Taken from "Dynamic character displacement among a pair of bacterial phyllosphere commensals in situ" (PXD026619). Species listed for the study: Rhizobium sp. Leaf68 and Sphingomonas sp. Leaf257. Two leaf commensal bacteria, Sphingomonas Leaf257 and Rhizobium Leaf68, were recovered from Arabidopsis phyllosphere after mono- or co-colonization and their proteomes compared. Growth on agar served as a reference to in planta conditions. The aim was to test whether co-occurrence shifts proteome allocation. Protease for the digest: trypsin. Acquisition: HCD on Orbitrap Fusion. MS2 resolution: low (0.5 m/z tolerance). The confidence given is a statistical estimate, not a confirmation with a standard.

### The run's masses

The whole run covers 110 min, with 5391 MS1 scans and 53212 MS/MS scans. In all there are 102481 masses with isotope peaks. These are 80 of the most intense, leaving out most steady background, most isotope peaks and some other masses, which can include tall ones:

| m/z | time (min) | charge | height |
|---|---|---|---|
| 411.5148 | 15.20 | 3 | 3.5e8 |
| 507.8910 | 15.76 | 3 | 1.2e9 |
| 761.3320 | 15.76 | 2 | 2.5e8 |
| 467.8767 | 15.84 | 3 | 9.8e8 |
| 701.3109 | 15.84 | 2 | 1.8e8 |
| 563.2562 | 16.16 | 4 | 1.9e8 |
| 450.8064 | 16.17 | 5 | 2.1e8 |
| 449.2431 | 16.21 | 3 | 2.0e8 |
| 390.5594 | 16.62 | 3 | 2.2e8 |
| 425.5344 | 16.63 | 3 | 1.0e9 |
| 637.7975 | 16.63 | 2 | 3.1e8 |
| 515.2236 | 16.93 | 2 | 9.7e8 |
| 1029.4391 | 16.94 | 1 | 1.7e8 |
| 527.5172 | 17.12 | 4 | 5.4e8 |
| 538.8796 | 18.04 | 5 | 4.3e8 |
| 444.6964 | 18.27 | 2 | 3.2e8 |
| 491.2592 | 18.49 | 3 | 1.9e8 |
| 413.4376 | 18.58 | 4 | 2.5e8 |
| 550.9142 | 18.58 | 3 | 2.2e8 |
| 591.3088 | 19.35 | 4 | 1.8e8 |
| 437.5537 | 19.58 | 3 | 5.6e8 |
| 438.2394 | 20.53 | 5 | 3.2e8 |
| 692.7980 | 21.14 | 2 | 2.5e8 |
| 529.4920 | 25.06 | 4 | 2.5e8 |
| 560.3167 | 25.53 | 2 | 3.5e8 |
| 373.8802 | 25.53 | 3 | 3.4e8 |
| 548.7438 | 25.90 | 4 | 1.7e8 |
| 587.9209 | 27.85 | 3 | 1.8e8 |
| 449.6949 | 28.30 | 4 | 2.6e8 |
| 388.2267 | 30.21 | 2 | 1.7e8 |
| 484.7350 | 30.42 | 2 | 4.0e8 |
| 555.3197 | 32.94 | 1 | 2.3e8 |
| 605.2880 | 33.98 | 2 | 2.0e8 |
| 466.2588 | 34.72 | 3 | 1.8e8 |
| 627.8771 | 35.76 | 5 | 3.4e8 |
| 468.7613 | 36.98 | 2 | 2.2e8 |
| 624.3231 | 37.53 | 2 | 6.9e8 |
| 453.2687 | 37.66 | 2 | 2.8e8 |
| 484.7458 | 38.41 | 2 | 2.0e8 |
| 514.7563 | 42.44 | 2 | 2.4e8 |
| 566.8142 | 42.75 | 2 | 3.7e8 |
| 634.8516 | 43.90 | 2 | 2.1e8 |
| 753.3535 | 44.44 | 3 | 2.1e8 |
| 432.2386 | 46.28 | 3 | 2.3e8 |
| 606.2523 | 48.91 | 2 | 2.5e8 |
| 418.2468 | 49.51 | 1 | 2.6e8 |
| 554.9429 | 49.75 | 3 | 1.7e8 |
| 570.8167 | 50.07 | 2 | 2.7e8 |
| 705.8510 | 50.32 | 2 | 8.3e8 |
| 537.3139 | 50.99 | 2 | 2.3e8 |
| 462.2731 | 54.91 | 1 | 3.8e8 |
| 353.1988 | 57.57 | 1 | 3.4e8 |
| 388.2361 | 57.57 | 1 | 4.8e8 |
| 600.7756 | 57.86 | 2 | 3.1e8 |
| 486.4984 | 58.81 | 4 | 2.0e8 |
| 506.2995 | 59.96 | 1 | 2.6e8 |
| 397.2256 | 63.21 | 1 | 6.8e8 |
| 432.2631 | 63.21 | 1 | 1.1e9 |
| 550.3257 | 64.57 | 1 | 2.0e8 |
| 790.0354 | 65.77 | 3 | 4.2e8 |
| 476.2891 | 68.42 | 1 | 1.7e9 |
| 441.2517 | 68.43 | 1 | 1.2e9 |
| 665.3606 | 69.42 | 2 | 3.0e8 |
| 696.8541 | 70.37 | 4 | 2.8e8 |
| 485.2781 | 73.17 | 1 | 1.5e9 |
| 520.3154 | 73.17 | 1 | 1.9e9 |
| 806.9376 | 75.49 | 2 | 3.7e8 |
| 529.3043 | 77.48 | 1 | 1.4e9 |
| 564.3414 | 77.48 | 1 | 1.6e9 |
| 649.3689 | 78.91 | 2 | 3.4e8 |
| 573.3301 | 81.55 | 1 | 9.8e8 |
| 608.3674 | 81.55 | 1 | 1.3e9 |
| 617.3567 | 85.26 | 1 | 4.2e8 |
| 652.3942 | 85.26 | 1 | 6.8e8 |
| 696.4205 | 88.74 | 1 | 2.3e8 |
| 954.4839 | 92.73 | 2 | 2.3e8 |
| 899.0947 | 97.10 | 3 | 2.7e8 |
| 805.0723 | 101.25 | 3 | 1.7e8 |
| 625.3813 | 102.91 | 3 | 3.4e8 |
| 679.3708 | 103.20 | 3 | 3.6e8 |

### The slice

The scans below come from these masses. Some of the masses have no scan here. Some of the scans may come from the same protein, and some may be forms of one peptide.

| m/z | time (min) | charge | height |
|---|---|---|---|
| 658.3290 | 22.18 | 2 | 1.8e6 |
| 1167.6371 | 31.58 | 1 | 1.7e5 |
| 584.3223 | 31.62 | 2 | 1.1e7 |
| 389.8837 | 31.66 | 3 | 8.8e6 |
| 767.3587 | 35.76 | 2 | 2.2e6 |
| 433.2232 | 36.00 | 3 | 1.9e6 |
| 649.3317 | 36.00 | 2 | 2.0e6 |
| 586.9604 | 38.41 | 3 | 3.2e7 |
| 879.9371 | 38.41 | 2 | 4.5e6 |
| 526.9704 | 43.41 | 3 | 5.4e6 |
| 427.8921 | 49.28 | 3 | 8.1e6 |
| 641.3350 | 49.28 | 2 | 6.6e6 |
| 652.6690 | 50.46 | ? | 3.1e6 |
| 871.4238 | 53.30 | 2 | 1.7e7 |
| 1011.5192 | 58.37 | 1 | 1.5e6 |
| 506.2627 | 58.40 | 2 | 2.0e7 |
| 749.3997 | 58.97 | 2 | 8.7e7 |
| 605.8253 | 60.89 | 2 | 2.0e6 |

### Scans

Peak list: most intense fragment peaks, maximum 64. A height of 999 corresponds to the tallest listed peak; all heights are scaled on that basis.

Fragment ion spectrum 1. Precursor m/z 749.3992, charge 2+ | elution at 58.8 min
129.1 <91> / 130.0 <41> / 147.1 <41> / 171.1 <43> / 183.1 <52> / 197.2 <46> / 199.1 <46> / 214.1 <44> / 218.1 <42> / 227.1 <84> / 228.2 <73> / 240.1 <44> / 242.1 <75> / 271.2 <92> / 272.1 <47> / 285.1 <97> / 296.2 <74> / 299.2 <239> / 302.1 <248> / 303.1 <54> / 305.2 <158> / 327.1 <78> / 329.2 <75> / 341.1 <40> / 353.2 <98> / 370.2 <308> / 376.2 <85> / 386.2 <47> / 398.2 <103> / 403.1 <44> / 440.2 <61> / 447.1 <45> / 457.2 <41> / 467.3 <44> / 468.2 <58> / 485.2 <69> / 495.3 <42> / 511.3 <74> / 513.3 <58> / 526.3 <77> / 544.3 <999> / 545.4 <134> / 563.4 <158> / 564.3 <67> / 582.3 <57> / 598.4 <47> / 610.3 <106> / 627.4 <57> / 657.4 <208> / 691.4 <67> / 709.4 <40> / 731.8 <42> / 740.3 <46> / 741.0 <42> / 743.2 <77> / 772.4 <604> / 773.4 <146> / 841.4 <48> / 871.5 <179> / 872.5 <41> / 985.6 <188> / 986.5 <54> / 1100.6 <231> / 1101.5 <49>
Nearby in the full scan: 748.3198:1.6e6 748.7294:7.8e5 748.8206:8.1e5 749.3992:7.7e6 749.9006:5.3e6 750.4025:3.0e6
Proposed peptide: AGIGVDNVDIPAASAK - 99%
Protein: D-3-phosphoglycerate dehydrogenase (serA, A0ABU5LMQ7, Sphingomonas sanguinis)
Interpreted peaks:
y1	147.1
y2	218.1
y3	305.2
y4	376.2
y5	447.1
y6	544.3
y7	657.4
y8	772.4
y9	871.5
y10	985.6
y11	1100.6
b2	129.1
b3	242.1
b4	299.2
b5	398.2
b6	513.3
b7	627.4
b9	841.4
y6-H2O	526.3
b6-H2O	495.3
b7-NH3	610.3
b8-NH3	709.4
a3	214.1
a4	271.2
a5	370.2
a6	485.2
y6 isotope	545.4
y8 isotope	773.4
y9 isotope	872.5
y10 isotope	986.5
y11 isotope	1101.5

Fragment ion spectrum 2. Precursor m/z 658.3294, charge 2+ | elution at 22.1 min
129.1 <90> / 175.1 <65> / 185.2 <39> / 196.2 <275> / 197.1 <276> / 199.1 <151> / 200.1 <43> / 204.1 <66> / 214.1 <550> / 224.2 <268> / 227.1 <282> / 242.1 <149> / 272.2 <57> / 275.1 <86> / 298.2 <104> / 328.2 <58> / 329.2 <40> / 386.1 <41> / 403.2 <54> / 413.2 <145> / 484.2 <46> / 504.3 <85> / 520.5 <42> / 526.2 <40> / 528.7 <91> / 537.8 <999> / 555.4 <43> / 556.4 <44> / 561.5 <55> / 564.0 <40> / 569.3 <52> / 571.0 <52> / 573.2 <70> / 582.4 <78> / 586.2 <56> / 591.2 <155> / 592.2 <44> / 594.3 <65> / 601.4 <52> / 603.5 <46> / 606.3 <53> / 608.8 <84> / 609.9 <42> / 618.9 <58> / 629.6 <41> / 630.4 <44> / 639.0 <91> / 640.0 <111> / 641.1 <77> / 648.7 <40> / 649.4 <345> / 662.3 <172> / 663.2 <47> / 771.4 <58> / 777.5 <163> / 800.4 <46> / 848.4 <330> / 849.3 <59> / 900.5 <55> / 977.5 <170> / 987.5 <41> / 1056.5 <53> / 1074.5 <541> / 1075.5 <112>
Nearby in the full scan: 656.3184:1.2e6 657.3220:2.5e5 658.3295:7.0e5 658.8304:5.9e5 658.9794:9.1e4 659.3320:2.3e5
Proposed peptide: QLPEADASTQAGK - 99%
Protein: D-3-phosphoglycerate dehydrogenase (serA, A0ABU5LMQ7, Sphingomonas sanguinis)
Interpreted peaks:
y2	204.1
y3	275.1
y4	403.2
y5	504.3
y6	591.2
y7	662.3
y8	777.5
y9	848.4
y10	977.5
y11	1074.5
y11++	537.8
y12++	594.3
b2	242.1
y1-H2O	129.1
y4-NH3	386.1
y6-H2O	573.2
y11-H2O	1056.5
b2-H2O	224.2
a2	214.1
precursor-H2O++	649.4
y6 isotope	592.2
y7 isotope	663.2
y9 isotope	849.3
y11 isotope	1075.5

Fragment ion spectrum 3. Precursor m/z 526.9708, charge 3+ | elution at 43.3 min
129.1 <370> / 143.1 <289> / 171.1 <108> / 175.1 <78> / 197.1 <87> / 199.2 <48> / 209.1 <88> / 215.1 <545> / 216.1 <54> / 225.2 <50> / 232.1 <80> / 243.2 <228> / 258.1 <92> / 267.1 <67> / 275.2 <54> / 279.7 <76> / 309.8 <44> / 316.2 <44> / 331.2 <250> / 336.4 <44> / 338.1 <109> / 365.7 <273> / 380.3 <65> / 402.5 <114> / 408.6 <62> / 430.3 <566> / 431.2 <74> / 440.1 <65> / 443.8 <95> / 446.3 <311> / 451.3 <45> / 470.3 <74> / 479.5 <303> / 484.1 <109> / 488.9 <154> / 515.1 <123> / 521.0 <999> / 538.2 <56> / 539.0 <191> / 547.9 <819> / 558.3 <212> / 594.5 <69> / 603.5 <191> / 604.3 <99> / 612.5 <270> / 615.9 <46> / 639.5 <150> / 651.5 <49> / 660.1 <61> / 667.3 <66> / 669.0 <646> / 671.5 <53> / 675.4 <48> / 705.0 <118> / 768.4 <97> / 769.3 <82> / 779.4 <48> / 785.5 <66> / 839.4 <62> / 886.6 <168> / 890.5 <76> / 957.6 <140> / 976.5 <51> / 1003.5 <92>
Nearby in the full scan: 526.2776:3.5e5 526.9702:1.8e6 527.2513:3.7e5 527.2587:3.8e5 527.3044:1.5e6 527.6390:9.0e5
Proposed peptide: EILEHATNLKVVGR - 99%
Protein: D-3-phosphoglycerate dehydrogenase (serA, A0ABU5LMQ7, Sphingomonas sanguinis)
Interpreted peaks:
y1	175.1
y2	232.1
y3	331.2
y4	430.3
y5	558.3
y5++	279.7
y6	671.5
y6++	336.4
y7	785.5
y8	886.6
y8++	443.8
y9	957.6
y9++	479.5
y10++	547.9
y10+++	365.7
y11++	612.5
y12++	669.0
y13+++	484.1
b2	243.2
y9-H2O++	470.3
y10-H2O++	539.0
y11-H2O++	603.5
b2-H2O	225.2
b6-H2O	675.4
b8-H2O	890.5
b9-H2O	1003.5
b11-H2O++	615.9
a2	215.1
b3-H2O or b6-H2O++	338.1
y12+++ or b8-NH3++	446.3
precursor-H2O+++	521.0
y4 isotope	431.2

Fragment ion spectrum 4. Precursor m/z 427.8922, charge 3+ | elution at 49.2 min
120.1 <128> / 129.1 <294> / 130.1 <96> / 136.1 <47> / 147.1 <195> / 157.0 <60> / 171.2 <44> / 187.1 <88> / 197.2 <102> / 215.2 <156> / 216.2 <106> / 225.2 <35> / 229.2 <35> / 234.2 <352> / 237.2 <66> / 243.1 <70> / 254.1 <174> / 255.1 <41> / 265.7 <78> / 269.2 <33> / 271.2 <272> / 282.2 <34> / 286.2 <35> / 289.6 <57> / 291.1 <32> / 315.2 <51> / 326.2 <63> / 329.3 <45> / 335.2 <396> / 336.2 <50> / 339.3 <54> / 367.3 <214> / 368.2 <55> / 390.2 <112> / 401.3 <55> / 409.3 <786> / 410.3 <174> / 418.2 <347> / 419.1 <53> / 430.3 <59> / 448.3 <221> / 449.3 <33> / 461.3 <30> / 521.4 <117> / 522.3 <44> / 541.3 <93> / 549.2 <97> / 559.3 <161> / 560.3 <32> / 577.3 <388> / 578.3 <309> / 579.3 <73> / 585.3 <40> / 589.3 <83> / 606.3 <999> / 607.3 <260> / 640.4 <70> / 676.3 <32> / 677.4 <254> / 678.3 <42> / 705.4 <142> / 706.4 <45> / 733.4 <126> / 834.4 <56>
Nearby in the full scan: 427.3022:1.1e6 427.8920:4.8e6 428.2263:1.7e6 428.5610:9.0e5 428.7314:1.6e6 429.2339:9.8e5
Proposed peptide: NRFMGVELTSK - 99%
Protein: D-3-phosphoglycerate dehydrogenase (serA, A0ABU5LMQ7, Sphingomonas sanguinis)
Interpreted peaks:
y1	147.1
y2	234.2
y3	335.2
y4	448.3
y5	577.3
y6	676.3
y7	733.4
y7++	367.3
b2	271.2
b2++	136.1
b3	418.2
b4	549.2
b5	606.3
b6	705.4
b7	834.4
y1-H2O	129.1
y4-H2O	430.3
b2-NH3	254.1
b3-NH3	401.3
b5-NH3	589.3
a2	243.1
a3	390.2
b10-H2O++ or y5-H2O	559.3
F immonium	120.1
b3 isotope	419.1
y4 isotope	449.3
b5 isotope	607.3
b6 isotope	706.4

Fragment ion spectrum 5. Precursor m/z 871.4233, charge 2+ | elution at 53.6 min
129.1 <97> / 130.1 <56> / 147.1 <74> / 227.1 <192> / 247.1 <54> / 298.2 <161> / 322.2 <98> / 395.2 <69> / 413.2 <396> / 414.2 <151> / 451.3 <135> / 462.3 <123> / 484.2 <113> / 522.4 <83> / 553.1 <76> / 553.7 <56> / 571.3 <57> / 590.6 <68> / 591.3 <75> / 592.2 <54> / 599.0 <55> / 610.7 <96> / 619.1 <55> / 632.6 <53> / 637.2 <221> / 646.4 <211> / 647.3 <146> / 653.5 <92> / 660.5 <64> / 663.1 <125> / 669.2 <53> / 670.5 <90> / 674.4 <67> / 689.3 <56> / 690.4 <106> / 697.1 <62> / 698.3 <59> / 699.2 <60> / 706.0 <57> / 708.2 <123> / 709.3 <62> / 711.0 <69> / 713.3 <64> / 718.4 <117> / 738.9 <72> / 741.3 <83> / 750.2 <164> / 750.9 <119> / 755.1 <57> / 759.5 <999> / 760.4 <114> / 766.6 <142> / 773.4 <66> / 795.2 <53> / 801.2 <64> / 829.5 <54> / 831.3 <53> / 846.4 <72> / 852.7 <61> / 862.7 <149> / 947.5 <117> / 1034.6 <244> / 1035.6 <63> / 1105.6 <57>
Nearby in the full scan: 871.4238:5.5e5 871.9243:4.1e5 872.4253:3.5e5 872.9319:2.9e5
Proposed peptide: [Gln->pyro-Glu]-QLPEADASTQAGKWEK - 99%
Protein: D-3-phosphoglycerate dehydrogenase (serA, A0ABU5LMQ7, Sphingomonas sanguinis)
Interpreted peaks:
y1	147.1
y3	462.3
y5	647.3
y6	718.4
y7	846.4
y8	947.5
y9	1034.6
y10	1105.6
y11++	610.7
y12++	646.4
y13++	711.0
y14++	759.5
b3	322.2
b4	451.3
b5	522.4
b6	637.2
b7	708.2
y1-H2O	129.1
y7-NH3	829.5
b7-H2O	690.4
precursor-H2O++	862.7
b7 isotope	709.3
y9 isotope	1035.6

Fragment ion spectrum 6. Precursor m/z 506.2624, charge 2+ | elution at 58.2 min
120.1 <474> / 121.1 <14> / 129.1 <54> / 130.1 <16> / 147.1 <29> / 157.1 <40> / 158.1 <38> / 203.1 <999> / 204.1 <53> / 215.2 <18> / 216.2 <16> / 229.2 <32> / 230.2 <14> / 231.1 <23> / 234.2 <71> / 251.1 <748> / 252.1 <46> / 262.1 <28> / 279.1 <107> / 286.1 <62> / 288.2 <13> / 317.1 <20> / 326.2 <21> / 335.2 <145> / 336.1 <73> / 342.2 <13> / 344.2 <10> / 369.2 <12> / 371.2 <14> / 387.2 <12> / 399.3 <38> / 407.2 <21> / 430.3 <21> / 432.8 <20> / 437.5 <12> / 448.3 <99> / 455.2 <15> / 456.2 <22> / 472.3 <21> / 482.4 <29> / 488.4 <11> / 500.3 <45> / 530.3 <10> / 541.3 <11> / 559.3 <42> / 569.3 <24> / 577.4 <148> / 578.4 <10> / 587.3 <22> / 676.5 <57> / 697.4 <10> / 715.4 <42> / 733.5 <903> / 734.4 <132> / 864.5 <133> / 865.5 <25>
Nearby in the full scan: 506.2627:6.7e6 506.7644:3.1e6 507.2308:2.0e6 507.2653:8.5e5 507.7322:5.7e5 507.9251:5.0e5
Relative to scan 4, the neutral mass is about 270.14 Da lighter. Shared peaks include scan 4's y1, y2, y3, y4, y5, y6 and y7. Moved by the same mass: that scan's b4 to 279.1 (b2 here).
Proposed peptide: FMGVELTSK - 99%
Protein: D-3-phosphoglycerate dehydrogenase (serA, A0ABU5LMQ7, Sphingomonas sanguinis)
Interpreted peaks:
y1	147.1
y2	234.2
y3	335.2
y4	448.3
y5	577.4
y6	676.5
y7	733.5
y8	864.5
b2	279.1
b8	865.5
y1-H2O	129.1
y4-H2O	430.3
y5-H2O	559.3
y7-H2O	715.4
b2-NH3	262.1
a2	251.1
a4	407.2
y5 isotope	578.4
y7 isotope	734.4

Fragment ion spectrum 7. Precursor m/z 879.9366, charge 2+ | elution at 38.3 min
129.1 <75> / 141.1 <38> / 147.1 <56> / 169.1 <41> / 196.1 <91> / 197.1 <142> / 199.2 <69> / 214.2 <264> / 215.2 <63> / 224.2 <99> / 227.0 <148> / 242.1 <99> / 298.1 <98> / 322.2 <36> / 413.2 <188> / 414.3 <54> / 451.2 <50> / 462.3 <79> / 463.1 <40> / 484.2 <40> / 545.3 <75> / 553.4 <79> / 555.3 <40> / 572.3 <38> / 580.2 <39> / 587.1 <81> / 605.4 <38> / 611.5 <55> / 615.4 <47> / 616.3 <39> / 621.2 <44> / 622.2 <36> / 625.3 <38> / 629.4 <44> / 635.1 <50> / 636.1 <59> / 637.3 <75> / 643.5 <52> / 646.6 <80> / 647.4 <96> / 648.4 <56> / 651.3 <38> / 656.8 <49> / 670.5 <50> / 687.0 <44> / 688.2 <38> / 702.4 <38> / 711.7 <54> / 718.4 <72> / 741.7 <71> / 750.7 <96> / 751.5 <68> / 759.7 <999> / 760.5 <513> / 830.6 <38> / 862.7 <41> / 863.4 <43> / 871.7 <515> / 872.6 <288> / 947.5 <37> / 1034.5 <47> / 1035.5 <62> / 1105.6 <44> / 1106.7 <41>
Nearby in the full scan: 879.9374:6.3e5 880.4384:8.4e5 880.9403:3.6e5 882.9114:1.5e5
Against scan 5, the neutral mass is about 17.03 Da heavier. Shared peaks include scan 5's y3, y5, y6, y8, y9, y10, y12++ and y14++.
Proposed peptide: QLPEADASTQAGKWEK - 99%
Protein: D-3-phosphoglycerate dehydrogenase (serA, A0ABU5LMQ7, Sphingomonas sanguinis)
Interpreted peaks:
y1	147.1
y3	462.3
y5	647.4
y6	718.4
y8	947.5
y9	1034.5
y10	1105.6
y12++	646.6
y14++	759.7
b2	242.1
y1-H2O	129.1
y4-H2O	572.3
y5-H2O	629.4
b2-H2O	224.2
b3-NH3	322.2
b4-NH3	451.2
b6-NH3	637.3
a2	214.2

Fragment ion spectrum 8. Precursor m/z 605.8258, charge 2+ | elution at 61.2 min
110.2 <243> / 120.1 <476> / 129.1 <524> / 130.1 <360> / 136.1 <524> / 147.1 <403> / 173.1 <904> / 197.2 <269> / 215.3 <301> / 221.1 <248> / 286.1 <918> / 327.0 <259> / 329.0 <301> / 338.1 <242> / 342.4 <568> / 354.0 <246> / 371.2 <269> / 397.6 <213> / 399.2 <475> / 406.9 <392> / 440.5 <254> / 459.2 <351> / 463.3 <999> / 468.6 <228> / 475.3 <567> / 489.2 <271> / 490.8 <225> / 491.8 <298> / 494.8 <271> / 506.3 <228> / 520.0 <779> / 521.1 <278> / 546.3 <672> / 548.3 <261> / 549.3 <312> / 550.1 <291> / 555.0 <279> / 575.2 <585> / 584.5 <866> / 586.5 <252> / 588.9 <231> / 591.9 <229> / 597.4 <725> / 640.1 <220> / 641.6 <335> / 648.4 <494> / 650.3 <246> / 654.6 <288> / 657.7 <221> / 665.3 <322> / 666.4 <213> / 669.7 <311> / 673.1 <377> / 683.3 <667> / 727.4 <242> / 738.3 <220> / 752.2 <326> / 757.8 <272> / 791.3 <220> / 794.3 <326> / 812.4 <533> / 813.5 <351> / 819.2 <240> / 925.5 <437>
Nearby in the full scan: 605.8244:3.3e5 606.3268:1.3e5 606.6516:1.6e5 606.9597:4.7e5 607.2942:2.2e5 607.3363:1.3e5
Proposed peptide: [Carbamyl]-EILEHATNLK - 90%
Protein: D-3-phosphoglycerate dehydrogenase (serA, A0ABU5LMQ7, Sphingomonas sanguinis)
Interpreted peaks:
y1	147.1
y4	475.3
y5	546.3
y6	683.3
y6++	342.4
y7	812.4
y7++	406.9
y8	925.5
y8++	463.3
y9++	520.0
b1	173.1
b2	286.1
b3	399.2
b5	665.3
y1-H2O	129.1
a3	371.2
y7 isotope	813.5

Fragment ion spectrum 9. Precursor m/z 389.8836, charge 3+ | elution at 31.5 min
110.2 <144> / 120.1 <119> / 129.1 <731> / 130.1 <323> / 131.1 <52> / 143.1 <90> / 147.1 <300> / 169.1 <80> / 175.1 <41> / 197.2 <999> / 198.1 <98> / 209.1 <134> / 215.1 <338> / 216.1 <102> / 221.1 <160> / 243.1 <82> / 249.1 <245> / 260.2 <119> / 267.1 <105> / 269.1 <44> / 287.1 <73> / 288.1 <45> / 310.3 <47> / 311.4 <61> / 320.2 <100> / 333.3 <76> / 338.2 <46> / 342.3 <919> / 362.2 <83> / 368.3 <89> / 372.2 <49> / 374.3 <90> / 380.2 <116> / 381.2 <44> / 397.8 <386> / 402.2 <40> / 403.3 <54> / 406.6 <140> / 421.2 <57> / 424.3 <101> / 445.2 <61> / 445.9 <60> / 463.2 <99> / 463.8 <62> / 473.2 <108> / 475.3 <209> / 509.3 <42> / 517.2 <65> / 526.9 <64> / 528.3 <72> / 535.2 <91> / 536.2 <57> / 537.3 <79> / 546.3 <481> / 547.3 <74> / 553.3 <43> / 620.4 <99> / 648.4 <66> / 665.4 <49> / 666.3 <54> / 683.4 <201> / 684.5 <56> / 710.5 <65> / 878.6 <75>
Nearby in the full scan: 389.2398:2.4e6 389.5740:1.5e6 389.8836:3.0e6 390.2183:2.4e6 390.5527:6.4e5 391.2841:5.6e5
Compared with scan 8, this peptide measures about 43.01 Da lighter. The peaks in common include that scan's y1, y4, y5, y6, y6++, y7++ and y8++. Moved by the same mass: that scan's b2 to 243.1.
Proposed peptide: EILEHATNLK - 99%
Protein: D-3-phosphoglycerate dehydrogenase (serA, A0ABU5LMQ7, Sphingomonas sanguinis)
Interpreted peaks:
y1	147.1
y2	260.2
y3	374.3
y4	475.3
y5	546.3
y6	683.4
y6++	342.3
y7++	406.6
y8++	463.2
b2	243.1
b7++	397.8
y1-H2O	129.1
y5-H2O	528.3
a2	215.1
H immonium	110.2
y5 isotope	547.3
y6 isotope	684.5

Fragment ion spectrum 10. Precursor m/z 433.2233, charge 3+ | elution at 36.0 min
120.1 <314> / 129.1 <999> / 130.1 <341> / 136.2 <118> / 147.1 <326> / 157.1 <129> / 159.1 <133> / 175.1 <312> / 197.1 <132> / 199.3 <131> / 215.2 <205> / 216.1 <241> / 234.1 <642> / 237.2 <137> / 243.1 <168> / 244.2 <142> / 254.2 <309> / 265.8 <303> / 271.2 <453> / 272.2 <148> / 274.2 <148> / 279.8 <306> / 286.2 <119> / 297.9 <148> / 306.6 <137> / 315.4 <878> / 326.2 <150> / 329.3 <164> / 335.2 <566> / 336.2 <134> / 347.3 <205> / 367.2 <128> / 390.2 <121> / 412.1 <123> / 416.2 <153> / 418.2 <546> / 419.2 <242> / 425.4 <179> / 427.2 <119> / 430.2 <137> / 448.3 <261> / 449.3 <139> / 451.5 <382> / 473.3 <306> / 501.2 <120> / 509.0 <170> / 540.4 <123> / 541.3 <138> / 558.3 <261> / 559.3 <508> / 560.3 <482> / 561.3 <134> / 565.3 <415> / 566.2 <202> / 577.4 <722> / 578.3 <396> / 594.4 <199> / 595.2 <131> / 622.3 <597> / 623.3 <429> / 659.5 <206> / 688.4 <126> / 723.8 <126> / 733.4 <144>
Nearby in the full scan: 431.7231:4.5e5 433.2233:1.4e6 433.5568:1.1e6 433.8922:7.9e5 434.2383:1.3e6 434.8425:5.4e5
Relative to scan 4, this peptide measures about 15.99 Da heavier. Shared peaks include scan 4's b3, y1, y2, y3, y4, y5, y7 and y7++. Moved by the same mass: scan 4's b4 to 565.3, b5 to 622.3.
Proposed peptide: NRFM[Oxidation]GVELTSK - 99%
Protein: D-3-phosphoglycerate dehydrogenase (serA, A0ABU5LMQ7, Sphingomonas sanguinis)
Interpreted peaks:
y1	147.1
y2	234.1
y3	335.2
y4	448.3
y5	577.4
y7	733.4
y7++	367.2
b2	271.2
b2++	136.2
b3	418.2
b4	565.3
b5	622.3
y1-H2O	129.1
y2-H2O	216.1
b2-NH3	254.2
a3	390.2
precursor-H2O+++	427.2
F immonium	120.1
b4 isotope	566.2

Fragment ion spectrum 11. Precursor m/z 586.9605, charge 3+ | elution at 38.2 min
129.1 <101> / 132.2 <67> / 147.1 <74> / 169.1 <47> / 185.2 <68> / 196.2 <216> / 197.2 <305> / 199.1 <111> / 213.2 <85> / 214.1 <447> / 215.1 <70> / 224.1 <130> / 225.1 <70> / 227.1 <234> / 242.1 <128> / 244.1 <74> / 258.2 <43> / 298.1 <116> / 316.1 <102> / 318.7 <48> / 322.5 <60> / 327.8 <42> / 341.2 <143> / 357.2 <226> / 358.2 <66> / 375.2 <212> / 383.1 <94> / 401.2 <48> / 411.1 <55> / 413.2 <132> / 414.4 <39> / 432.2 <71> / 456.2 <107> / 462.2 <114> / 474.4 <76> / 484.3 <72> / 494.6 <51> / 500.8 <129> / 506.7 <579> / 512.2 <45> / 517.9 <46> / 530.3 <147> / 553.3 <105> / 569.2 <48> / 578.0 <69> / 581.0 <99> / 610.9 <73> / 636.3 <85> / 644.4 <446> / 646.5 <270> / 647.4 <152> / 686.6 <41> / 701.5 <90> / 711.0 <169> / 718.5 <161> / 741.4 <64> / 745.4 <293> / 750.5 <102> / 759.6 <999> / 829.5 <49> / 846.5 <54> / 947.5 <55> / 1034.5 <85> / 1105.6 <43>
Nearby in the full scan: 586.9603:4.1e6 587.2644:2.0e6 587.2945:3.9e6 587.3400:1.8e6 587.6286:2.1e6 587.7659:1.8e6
Same neutral mass as scan 7, at another charge and at about the same time. Shared peaks include scan 7's y1, y3, y6, y8, y9, y10, y12++ and y14++.
Proposed peptide: QLPEADASTQAGKWEK - 99%
Protein: D-3-phosphoglycerate dehydrogenase (serA, A0ABU5LMQ7, Sphingomonas sanguinis)
Interpreted peaks:
y1	147.1
y3	462.2
y6	718.5
y7	846.5
y8	947.5
y9	1034.5
y9++	517.9
y10	1105.6
y10++	553.3
y11++	610.9
y12++	646.5
y13++	711.0
y14++	759.6
y14+++	506.7
b2	242.1
y1-H2O	129.1
y2-H2O	258.2
y7-NH3	829.5
y14-H2O++	750.5
b2-H2O	224.1
b6-H2O	636.3
b10-H2O++	512.2
a2	214.1
precursor-H2O+++	581.0

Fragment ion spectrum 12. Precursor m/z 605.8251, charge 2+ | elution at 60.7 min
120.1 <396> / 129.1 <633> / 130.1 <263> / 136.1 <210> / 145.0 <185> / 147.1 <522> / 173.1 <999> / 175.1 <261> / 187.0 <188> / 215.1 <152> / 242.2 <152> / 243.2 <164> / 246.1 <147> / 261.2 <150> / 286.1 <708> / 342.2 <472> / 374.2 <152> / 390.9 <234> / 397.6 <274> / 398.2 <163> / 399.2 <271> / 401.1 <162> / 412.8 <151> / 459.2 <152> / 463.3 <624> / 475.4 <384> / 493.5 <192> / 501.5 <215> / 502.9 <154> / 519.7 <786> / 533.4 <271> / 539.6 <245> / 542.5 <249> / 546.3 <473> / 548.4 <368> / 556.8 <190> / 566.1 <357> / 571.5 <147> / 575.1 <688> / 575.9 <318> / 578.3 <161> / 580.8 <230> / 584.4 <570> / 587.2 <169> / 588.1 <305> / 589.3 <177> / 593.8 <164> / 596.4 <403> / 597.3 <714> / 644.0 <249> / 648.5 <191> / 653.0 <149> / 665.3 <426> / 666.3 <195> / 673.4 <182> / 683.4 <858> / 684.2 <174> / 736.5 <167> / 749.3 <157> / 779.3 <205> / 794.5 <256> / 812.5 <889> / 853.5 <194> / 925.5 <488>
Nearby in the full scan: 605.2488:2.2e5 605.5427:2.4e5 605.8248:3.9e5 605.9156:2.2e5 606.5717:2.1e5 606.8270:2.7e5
The same precursor as scan 8 and at about the same time. The peaks in common include scan 8's y4, y5, y6, y6++, y7, y8, y8++ and y9++.
Proposed peptide: [Carbamyl]-EILEHATNLK - 90%
Protein: D-3-phosphoglycerate dehydrogenase (serA, A0ABU5LMQ7, Sphingomonas sanguinis)
Interpreted peaks:
y1	147.1
y3	374.2
y4	475.4
y5	546.3
y6	683.4
y6++	342.2
y7	812.5
y8	925.5
y8++	463.3
y9++	519.7
b1	173.1
b2	286.1
b3	399.2
b5	665.3
b6	736.5
y1-H2O	129.1
y2-H2O	242.2
y2-NH3	243.2
a1	145.0
y6 isotope	684.2

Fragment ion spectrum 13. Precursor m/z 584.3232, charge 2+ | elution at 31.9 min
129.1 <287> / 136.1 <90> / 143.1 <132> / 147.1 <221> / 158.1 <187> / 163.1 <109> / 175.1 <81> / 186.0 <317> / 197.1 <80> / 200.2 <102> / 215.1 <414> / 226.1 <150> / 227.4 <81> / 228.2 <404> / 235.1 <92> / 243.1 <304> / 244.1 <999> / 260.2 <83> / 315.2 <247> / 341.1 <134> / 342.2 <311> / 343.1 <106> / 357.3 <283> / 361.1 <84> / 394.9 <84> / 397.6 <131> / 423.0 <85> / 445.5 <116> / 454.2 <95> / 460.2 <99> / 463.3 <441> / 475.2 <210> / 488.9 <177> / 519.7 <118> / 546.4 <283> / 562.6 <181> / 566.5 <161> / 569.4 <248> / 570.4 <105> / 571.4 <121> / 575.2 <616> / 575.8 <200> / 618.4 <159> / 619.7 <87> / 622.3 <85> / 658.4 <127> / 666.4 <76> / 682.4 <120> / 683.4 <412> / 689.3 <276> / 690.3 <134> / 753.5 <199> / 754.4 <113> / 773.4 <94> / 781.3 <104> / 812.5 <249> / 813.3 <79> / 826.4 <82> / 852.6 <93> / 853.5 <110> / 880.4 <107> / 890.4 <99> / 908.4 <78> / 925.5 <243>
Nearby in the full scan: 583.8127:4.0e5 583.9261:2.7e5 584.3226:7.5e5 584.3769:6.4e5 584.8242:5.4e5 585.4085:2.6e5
The same neutral mass as scan 9, at another charge and at about the same time. The peaks in common include that scan's b2, y1, y2, y4, y5, y6, y6++ and y8++.
Proposed peptide: EILEHATNLK - 99%
Protein: D-3-phosphoglycerate dehydrogenase (serA, A0ABU5LMQ7, Sphingomonas sanguinis)
Interpreted peaks:
y1	147.1
y2	260.2
y4	475.2
y5	546.4
y6	683.4
y6++	342.2
y7	812.5
y8	925.5
y8++	463.3
b2	243.1
b5	622.3
y1-H2O	129.1
y3-NH3	357.3
y6-NH3	666.4
b8-H2O	890.4
a2	215.1
precursor-H2O++	575.2
y7 isotope	813.3

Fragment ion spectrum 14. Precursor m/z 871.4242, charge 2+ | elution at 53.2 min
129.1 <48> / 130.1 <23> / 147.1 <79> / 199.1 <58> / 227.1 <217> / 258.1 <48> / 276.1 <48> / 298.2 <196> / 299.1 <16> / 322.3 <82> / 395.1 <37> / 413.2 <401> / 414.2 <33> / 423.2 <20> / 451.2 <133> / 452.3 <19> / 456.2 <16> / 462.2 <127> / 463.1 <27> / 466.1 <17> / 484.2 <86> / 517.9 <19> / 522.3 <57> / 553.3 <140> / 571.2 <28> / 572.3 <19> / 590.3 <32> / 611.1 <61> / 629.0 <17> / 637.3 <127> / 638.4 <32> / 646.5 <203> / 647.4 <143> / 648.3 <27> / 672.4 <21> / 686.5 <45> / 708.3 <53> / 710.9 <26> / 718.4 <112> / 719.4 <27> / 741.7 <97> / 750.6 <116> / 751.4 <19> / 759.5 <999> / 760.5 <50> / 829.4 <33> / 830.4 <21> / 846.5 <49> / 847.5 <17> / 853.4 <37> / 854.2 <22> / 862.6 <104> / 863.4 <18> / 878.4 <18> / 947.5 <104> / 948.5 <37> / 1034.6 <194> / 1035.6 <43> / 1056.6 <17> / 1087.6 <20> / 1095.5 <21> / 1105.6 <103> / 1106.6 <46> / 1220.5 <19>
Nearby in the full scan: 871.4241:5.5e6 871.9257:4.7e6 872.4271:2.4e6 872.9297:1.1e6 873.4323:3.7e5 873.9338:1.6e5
Same precursor as scan 5 and at about the same time. The peaks in common include that scan's y6, y7, y8, y9, y10, y12++, y13++ and y14++.
Proposed peptide: [Gln->pyro-Glu]-QLPEADASTQAGKWEK - 99%
Protein: D-3-phosphoglycerate dehydrogenase (serA, A0ABU5LMQ7, Sphingomonas sanguinis)
Interpreted peaks:
y1	147.1
y2	276.1
y3	462.2
y4	590.3
y5	647.4
y6	718.4
y7	846.5
y8	947.5
y9	1034.6
y10	1105.6
y10++	553.3
y12++	646.5
y13++	710.9
y14++	759.5
b3	322.3
b4	451.2
b5	522.3
b6	637.3
b7	708.3
b11	1095.5
y1-H2O	129.1
y2-H2O	258.1
y7-NH3	829.4
y10-H2O	1087.6
y14-H2O++	750.6
b9-H2O	878.4
precursor-H2O++	862.6
b4 isotope	452.3
y3 isotope	463.1
b6 isotope	638.4
y5 isotope	648.3
y6 isotope	719.4
y7-NH3 isotope	830.4
y7 isotope	847.5
y8 isotope	948.5
y9 isotope	1035.6
y10 isotope	1106.6

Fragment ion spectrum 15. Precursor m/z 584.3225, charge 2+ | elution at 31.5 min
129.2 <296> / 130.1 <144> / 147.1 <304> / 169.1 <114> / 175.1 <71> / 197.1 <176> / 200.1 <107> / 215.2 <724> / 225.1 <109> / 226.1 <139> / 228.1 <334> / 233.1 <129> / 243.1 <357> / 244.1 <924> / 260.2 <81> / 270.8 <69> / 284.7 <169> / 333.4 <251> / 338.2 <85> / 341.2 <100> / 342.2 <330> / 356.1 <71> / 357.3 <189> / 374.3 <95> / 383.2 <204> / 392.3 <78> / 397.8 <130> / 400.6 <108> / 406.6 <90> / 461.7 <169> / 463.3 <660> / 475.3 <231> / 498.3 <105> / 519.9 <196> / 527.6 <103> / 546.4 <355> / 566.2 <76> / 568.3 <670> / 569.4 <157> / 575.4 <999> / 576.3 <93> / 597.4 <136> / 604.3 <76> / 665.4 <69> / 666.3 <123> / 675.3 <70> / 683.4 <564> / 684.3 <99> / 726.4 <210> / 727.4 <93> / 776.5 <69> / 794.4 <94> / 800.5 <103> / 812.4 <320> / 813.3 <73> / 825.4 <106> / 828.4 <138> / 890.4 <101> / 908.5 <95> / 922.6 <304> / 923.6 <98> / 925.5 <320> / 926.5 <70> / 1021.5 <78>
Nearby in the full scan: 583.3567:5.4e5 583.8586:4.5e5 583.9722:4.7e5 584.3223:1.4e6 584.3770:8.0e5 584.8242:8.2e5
Same precursor as scan 13 and at about the same time. Recurring here: scan 13's y2, y4, y5, y6, y6++, y7, y8 and y8++.
Proposed peptide: EILEHATNLK - 99%
Protein: D-3-phosphoglycerate dehydrogenase (serA, A0ABU5LMQ7, Sphingomonas sanguinis)
Interpreted peaks:
y1	147.1
y2	260.2
y3	374.3
y4	475.3
y5	546.4
y6	683.4
y6++	342.2
y7	812.4
y8	925.5
y8++	463.3
y9++	519.9
b2	243.1
b3	356.1
b7	794.4
b8	908.5
y1-H2O	129.2
y3-NH3	357.3
y6-NH3	666.3
b2-H2O	225.1
b3-H2O	338.2
b5-H2O	604.3
b6-H2O	675.3
b7-H2O	776.5
b8-H2O	890.4
a2	215.2
b7++ or y7-H2O++	397.8
precursor-H2O++	575.4
y6 isotope	684.3
y7 isotope	813.3
y8 isotope	926.5

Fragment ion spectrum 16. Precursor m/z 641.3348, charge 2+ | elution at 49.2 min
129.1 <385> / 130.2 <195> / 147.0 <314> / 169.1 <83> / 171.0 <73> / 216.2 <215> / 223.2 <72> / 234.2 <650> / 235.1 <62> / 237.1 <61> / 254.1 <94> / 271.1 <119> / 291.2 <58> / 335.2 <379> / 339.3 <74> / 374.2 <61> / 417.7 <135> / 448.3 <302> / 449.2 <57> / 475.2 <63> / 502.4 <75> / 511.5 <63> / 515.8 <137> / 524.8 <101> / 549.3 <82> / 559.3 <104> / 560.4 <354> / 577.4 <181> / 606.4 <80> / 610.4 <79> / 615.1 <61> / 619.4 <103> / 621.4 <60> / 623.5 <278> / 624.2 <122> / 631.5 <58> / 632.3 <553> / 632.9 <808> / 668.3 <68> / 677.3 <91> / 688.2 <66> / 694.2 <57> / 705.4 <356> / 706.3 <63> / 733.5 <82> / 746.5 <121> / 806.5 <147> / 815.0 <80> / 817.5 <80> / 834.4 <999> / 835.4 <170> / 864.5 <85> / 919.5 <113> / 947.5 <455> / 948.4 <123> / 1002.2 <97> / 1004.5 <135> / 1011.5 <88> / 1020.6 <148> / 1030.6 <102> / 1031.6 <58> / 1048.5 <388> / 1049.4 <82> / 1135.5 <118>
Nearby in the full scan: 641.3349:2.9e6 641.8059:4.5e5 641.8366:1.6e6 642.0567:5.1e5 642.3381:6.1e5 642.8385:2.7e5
Same neutral mass as scan 4, in a different charge state and at about the same time. Shared peaks include that scan's b6, b7, y1, y2, y3, y4, y5 and y7.
Proposed peptide: NRFMGVELTSK - 99%
Protein: D-3-phosphoglycerate dehydrogenase (serA, A0ABU5LMQ7, Sphingomonas sanguinis)
Interpreted peaks:
y1	147.0
y2	234.2
y3	335.2
y4	448.3
y5	577.4
y7	733.5
y8	864.5
y9	1011.5
b2	271.1
b4	549.3
b5	606.4
b6	705.4
b7	834.4
b7++	417.7
b8	947.5
b9	1048.5
b9++	524.8
b10	1135.5
y1-H2O	129.1
y2-H2O	216.2
y5-H2O	559.3
b2-NH3	254.1
b6-NH3	688.2
b7-NH3	817.5
b9-H2O	1030.6
a8	919.5
a9	1020.6
precursor-H2O++	632.3
y4 isotope	449.2
b6 isotope	706.3
b7 isotope	835.4
b8 isotope	948.4
b9 isotope	1049.4

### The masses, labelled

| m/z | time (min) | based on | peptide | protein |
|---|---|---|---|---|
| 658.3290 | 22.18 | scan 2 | QLPEADASTQAGK | serA |
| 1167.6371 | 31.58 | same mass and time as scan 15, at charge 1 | EILEHATNLK | serA |
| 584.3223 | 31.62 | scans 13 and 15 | EILEHATNLK | serA |
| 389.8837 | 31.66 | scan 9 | EILEHATNLK | serA |
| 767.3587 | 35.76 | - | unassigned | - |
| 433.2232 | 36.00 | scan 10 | NRFM[Oxidation]GVELTSK | serA |
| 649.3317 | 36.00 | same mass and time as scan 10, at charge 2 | NRFM[Oxidation]GVELTSK | serA |
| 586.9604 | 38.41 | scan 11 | QLPEADASTQAGKWEK | serA |
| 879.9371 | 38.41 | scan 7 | QLPEADASTQAGKWEK | serA |
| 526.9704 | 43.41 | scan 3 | EILEHATNLKVVGR | serA |
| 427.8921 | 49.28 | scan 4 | NRFMGVELTSK | serA |
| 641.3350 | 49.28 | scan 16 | NRFMGVELTSK | serA |
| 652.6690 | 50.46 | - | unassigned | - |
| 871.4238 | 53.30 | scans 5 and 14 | [Gln->pyro-Glu]-QLPEADASTQAGKWEK | serA |
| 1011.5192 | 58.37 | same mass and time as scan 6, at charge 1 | FMGVELTSK | serA |
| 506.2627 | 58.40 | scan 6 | FMGVELTSK | serA |
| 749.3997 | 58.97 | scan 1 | AGIGVDNVDIPAASAK | serA |
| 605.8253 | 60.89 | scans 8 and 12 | [Carbamyl]-EILEHATNLK | serA |

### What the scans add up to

- Scans 1, 2, 3, 4, 5, 6, 7, 8, 9, 10, 11, 12, 13, 14, 15 and 16: 7 peptides of D-3-phosphoglycerate dehydrogenase (serA, A0ABU5LMQ7, Sphingomonas sanguinis). These scans cover residues 57-86 and 115-141 of its 525 residues.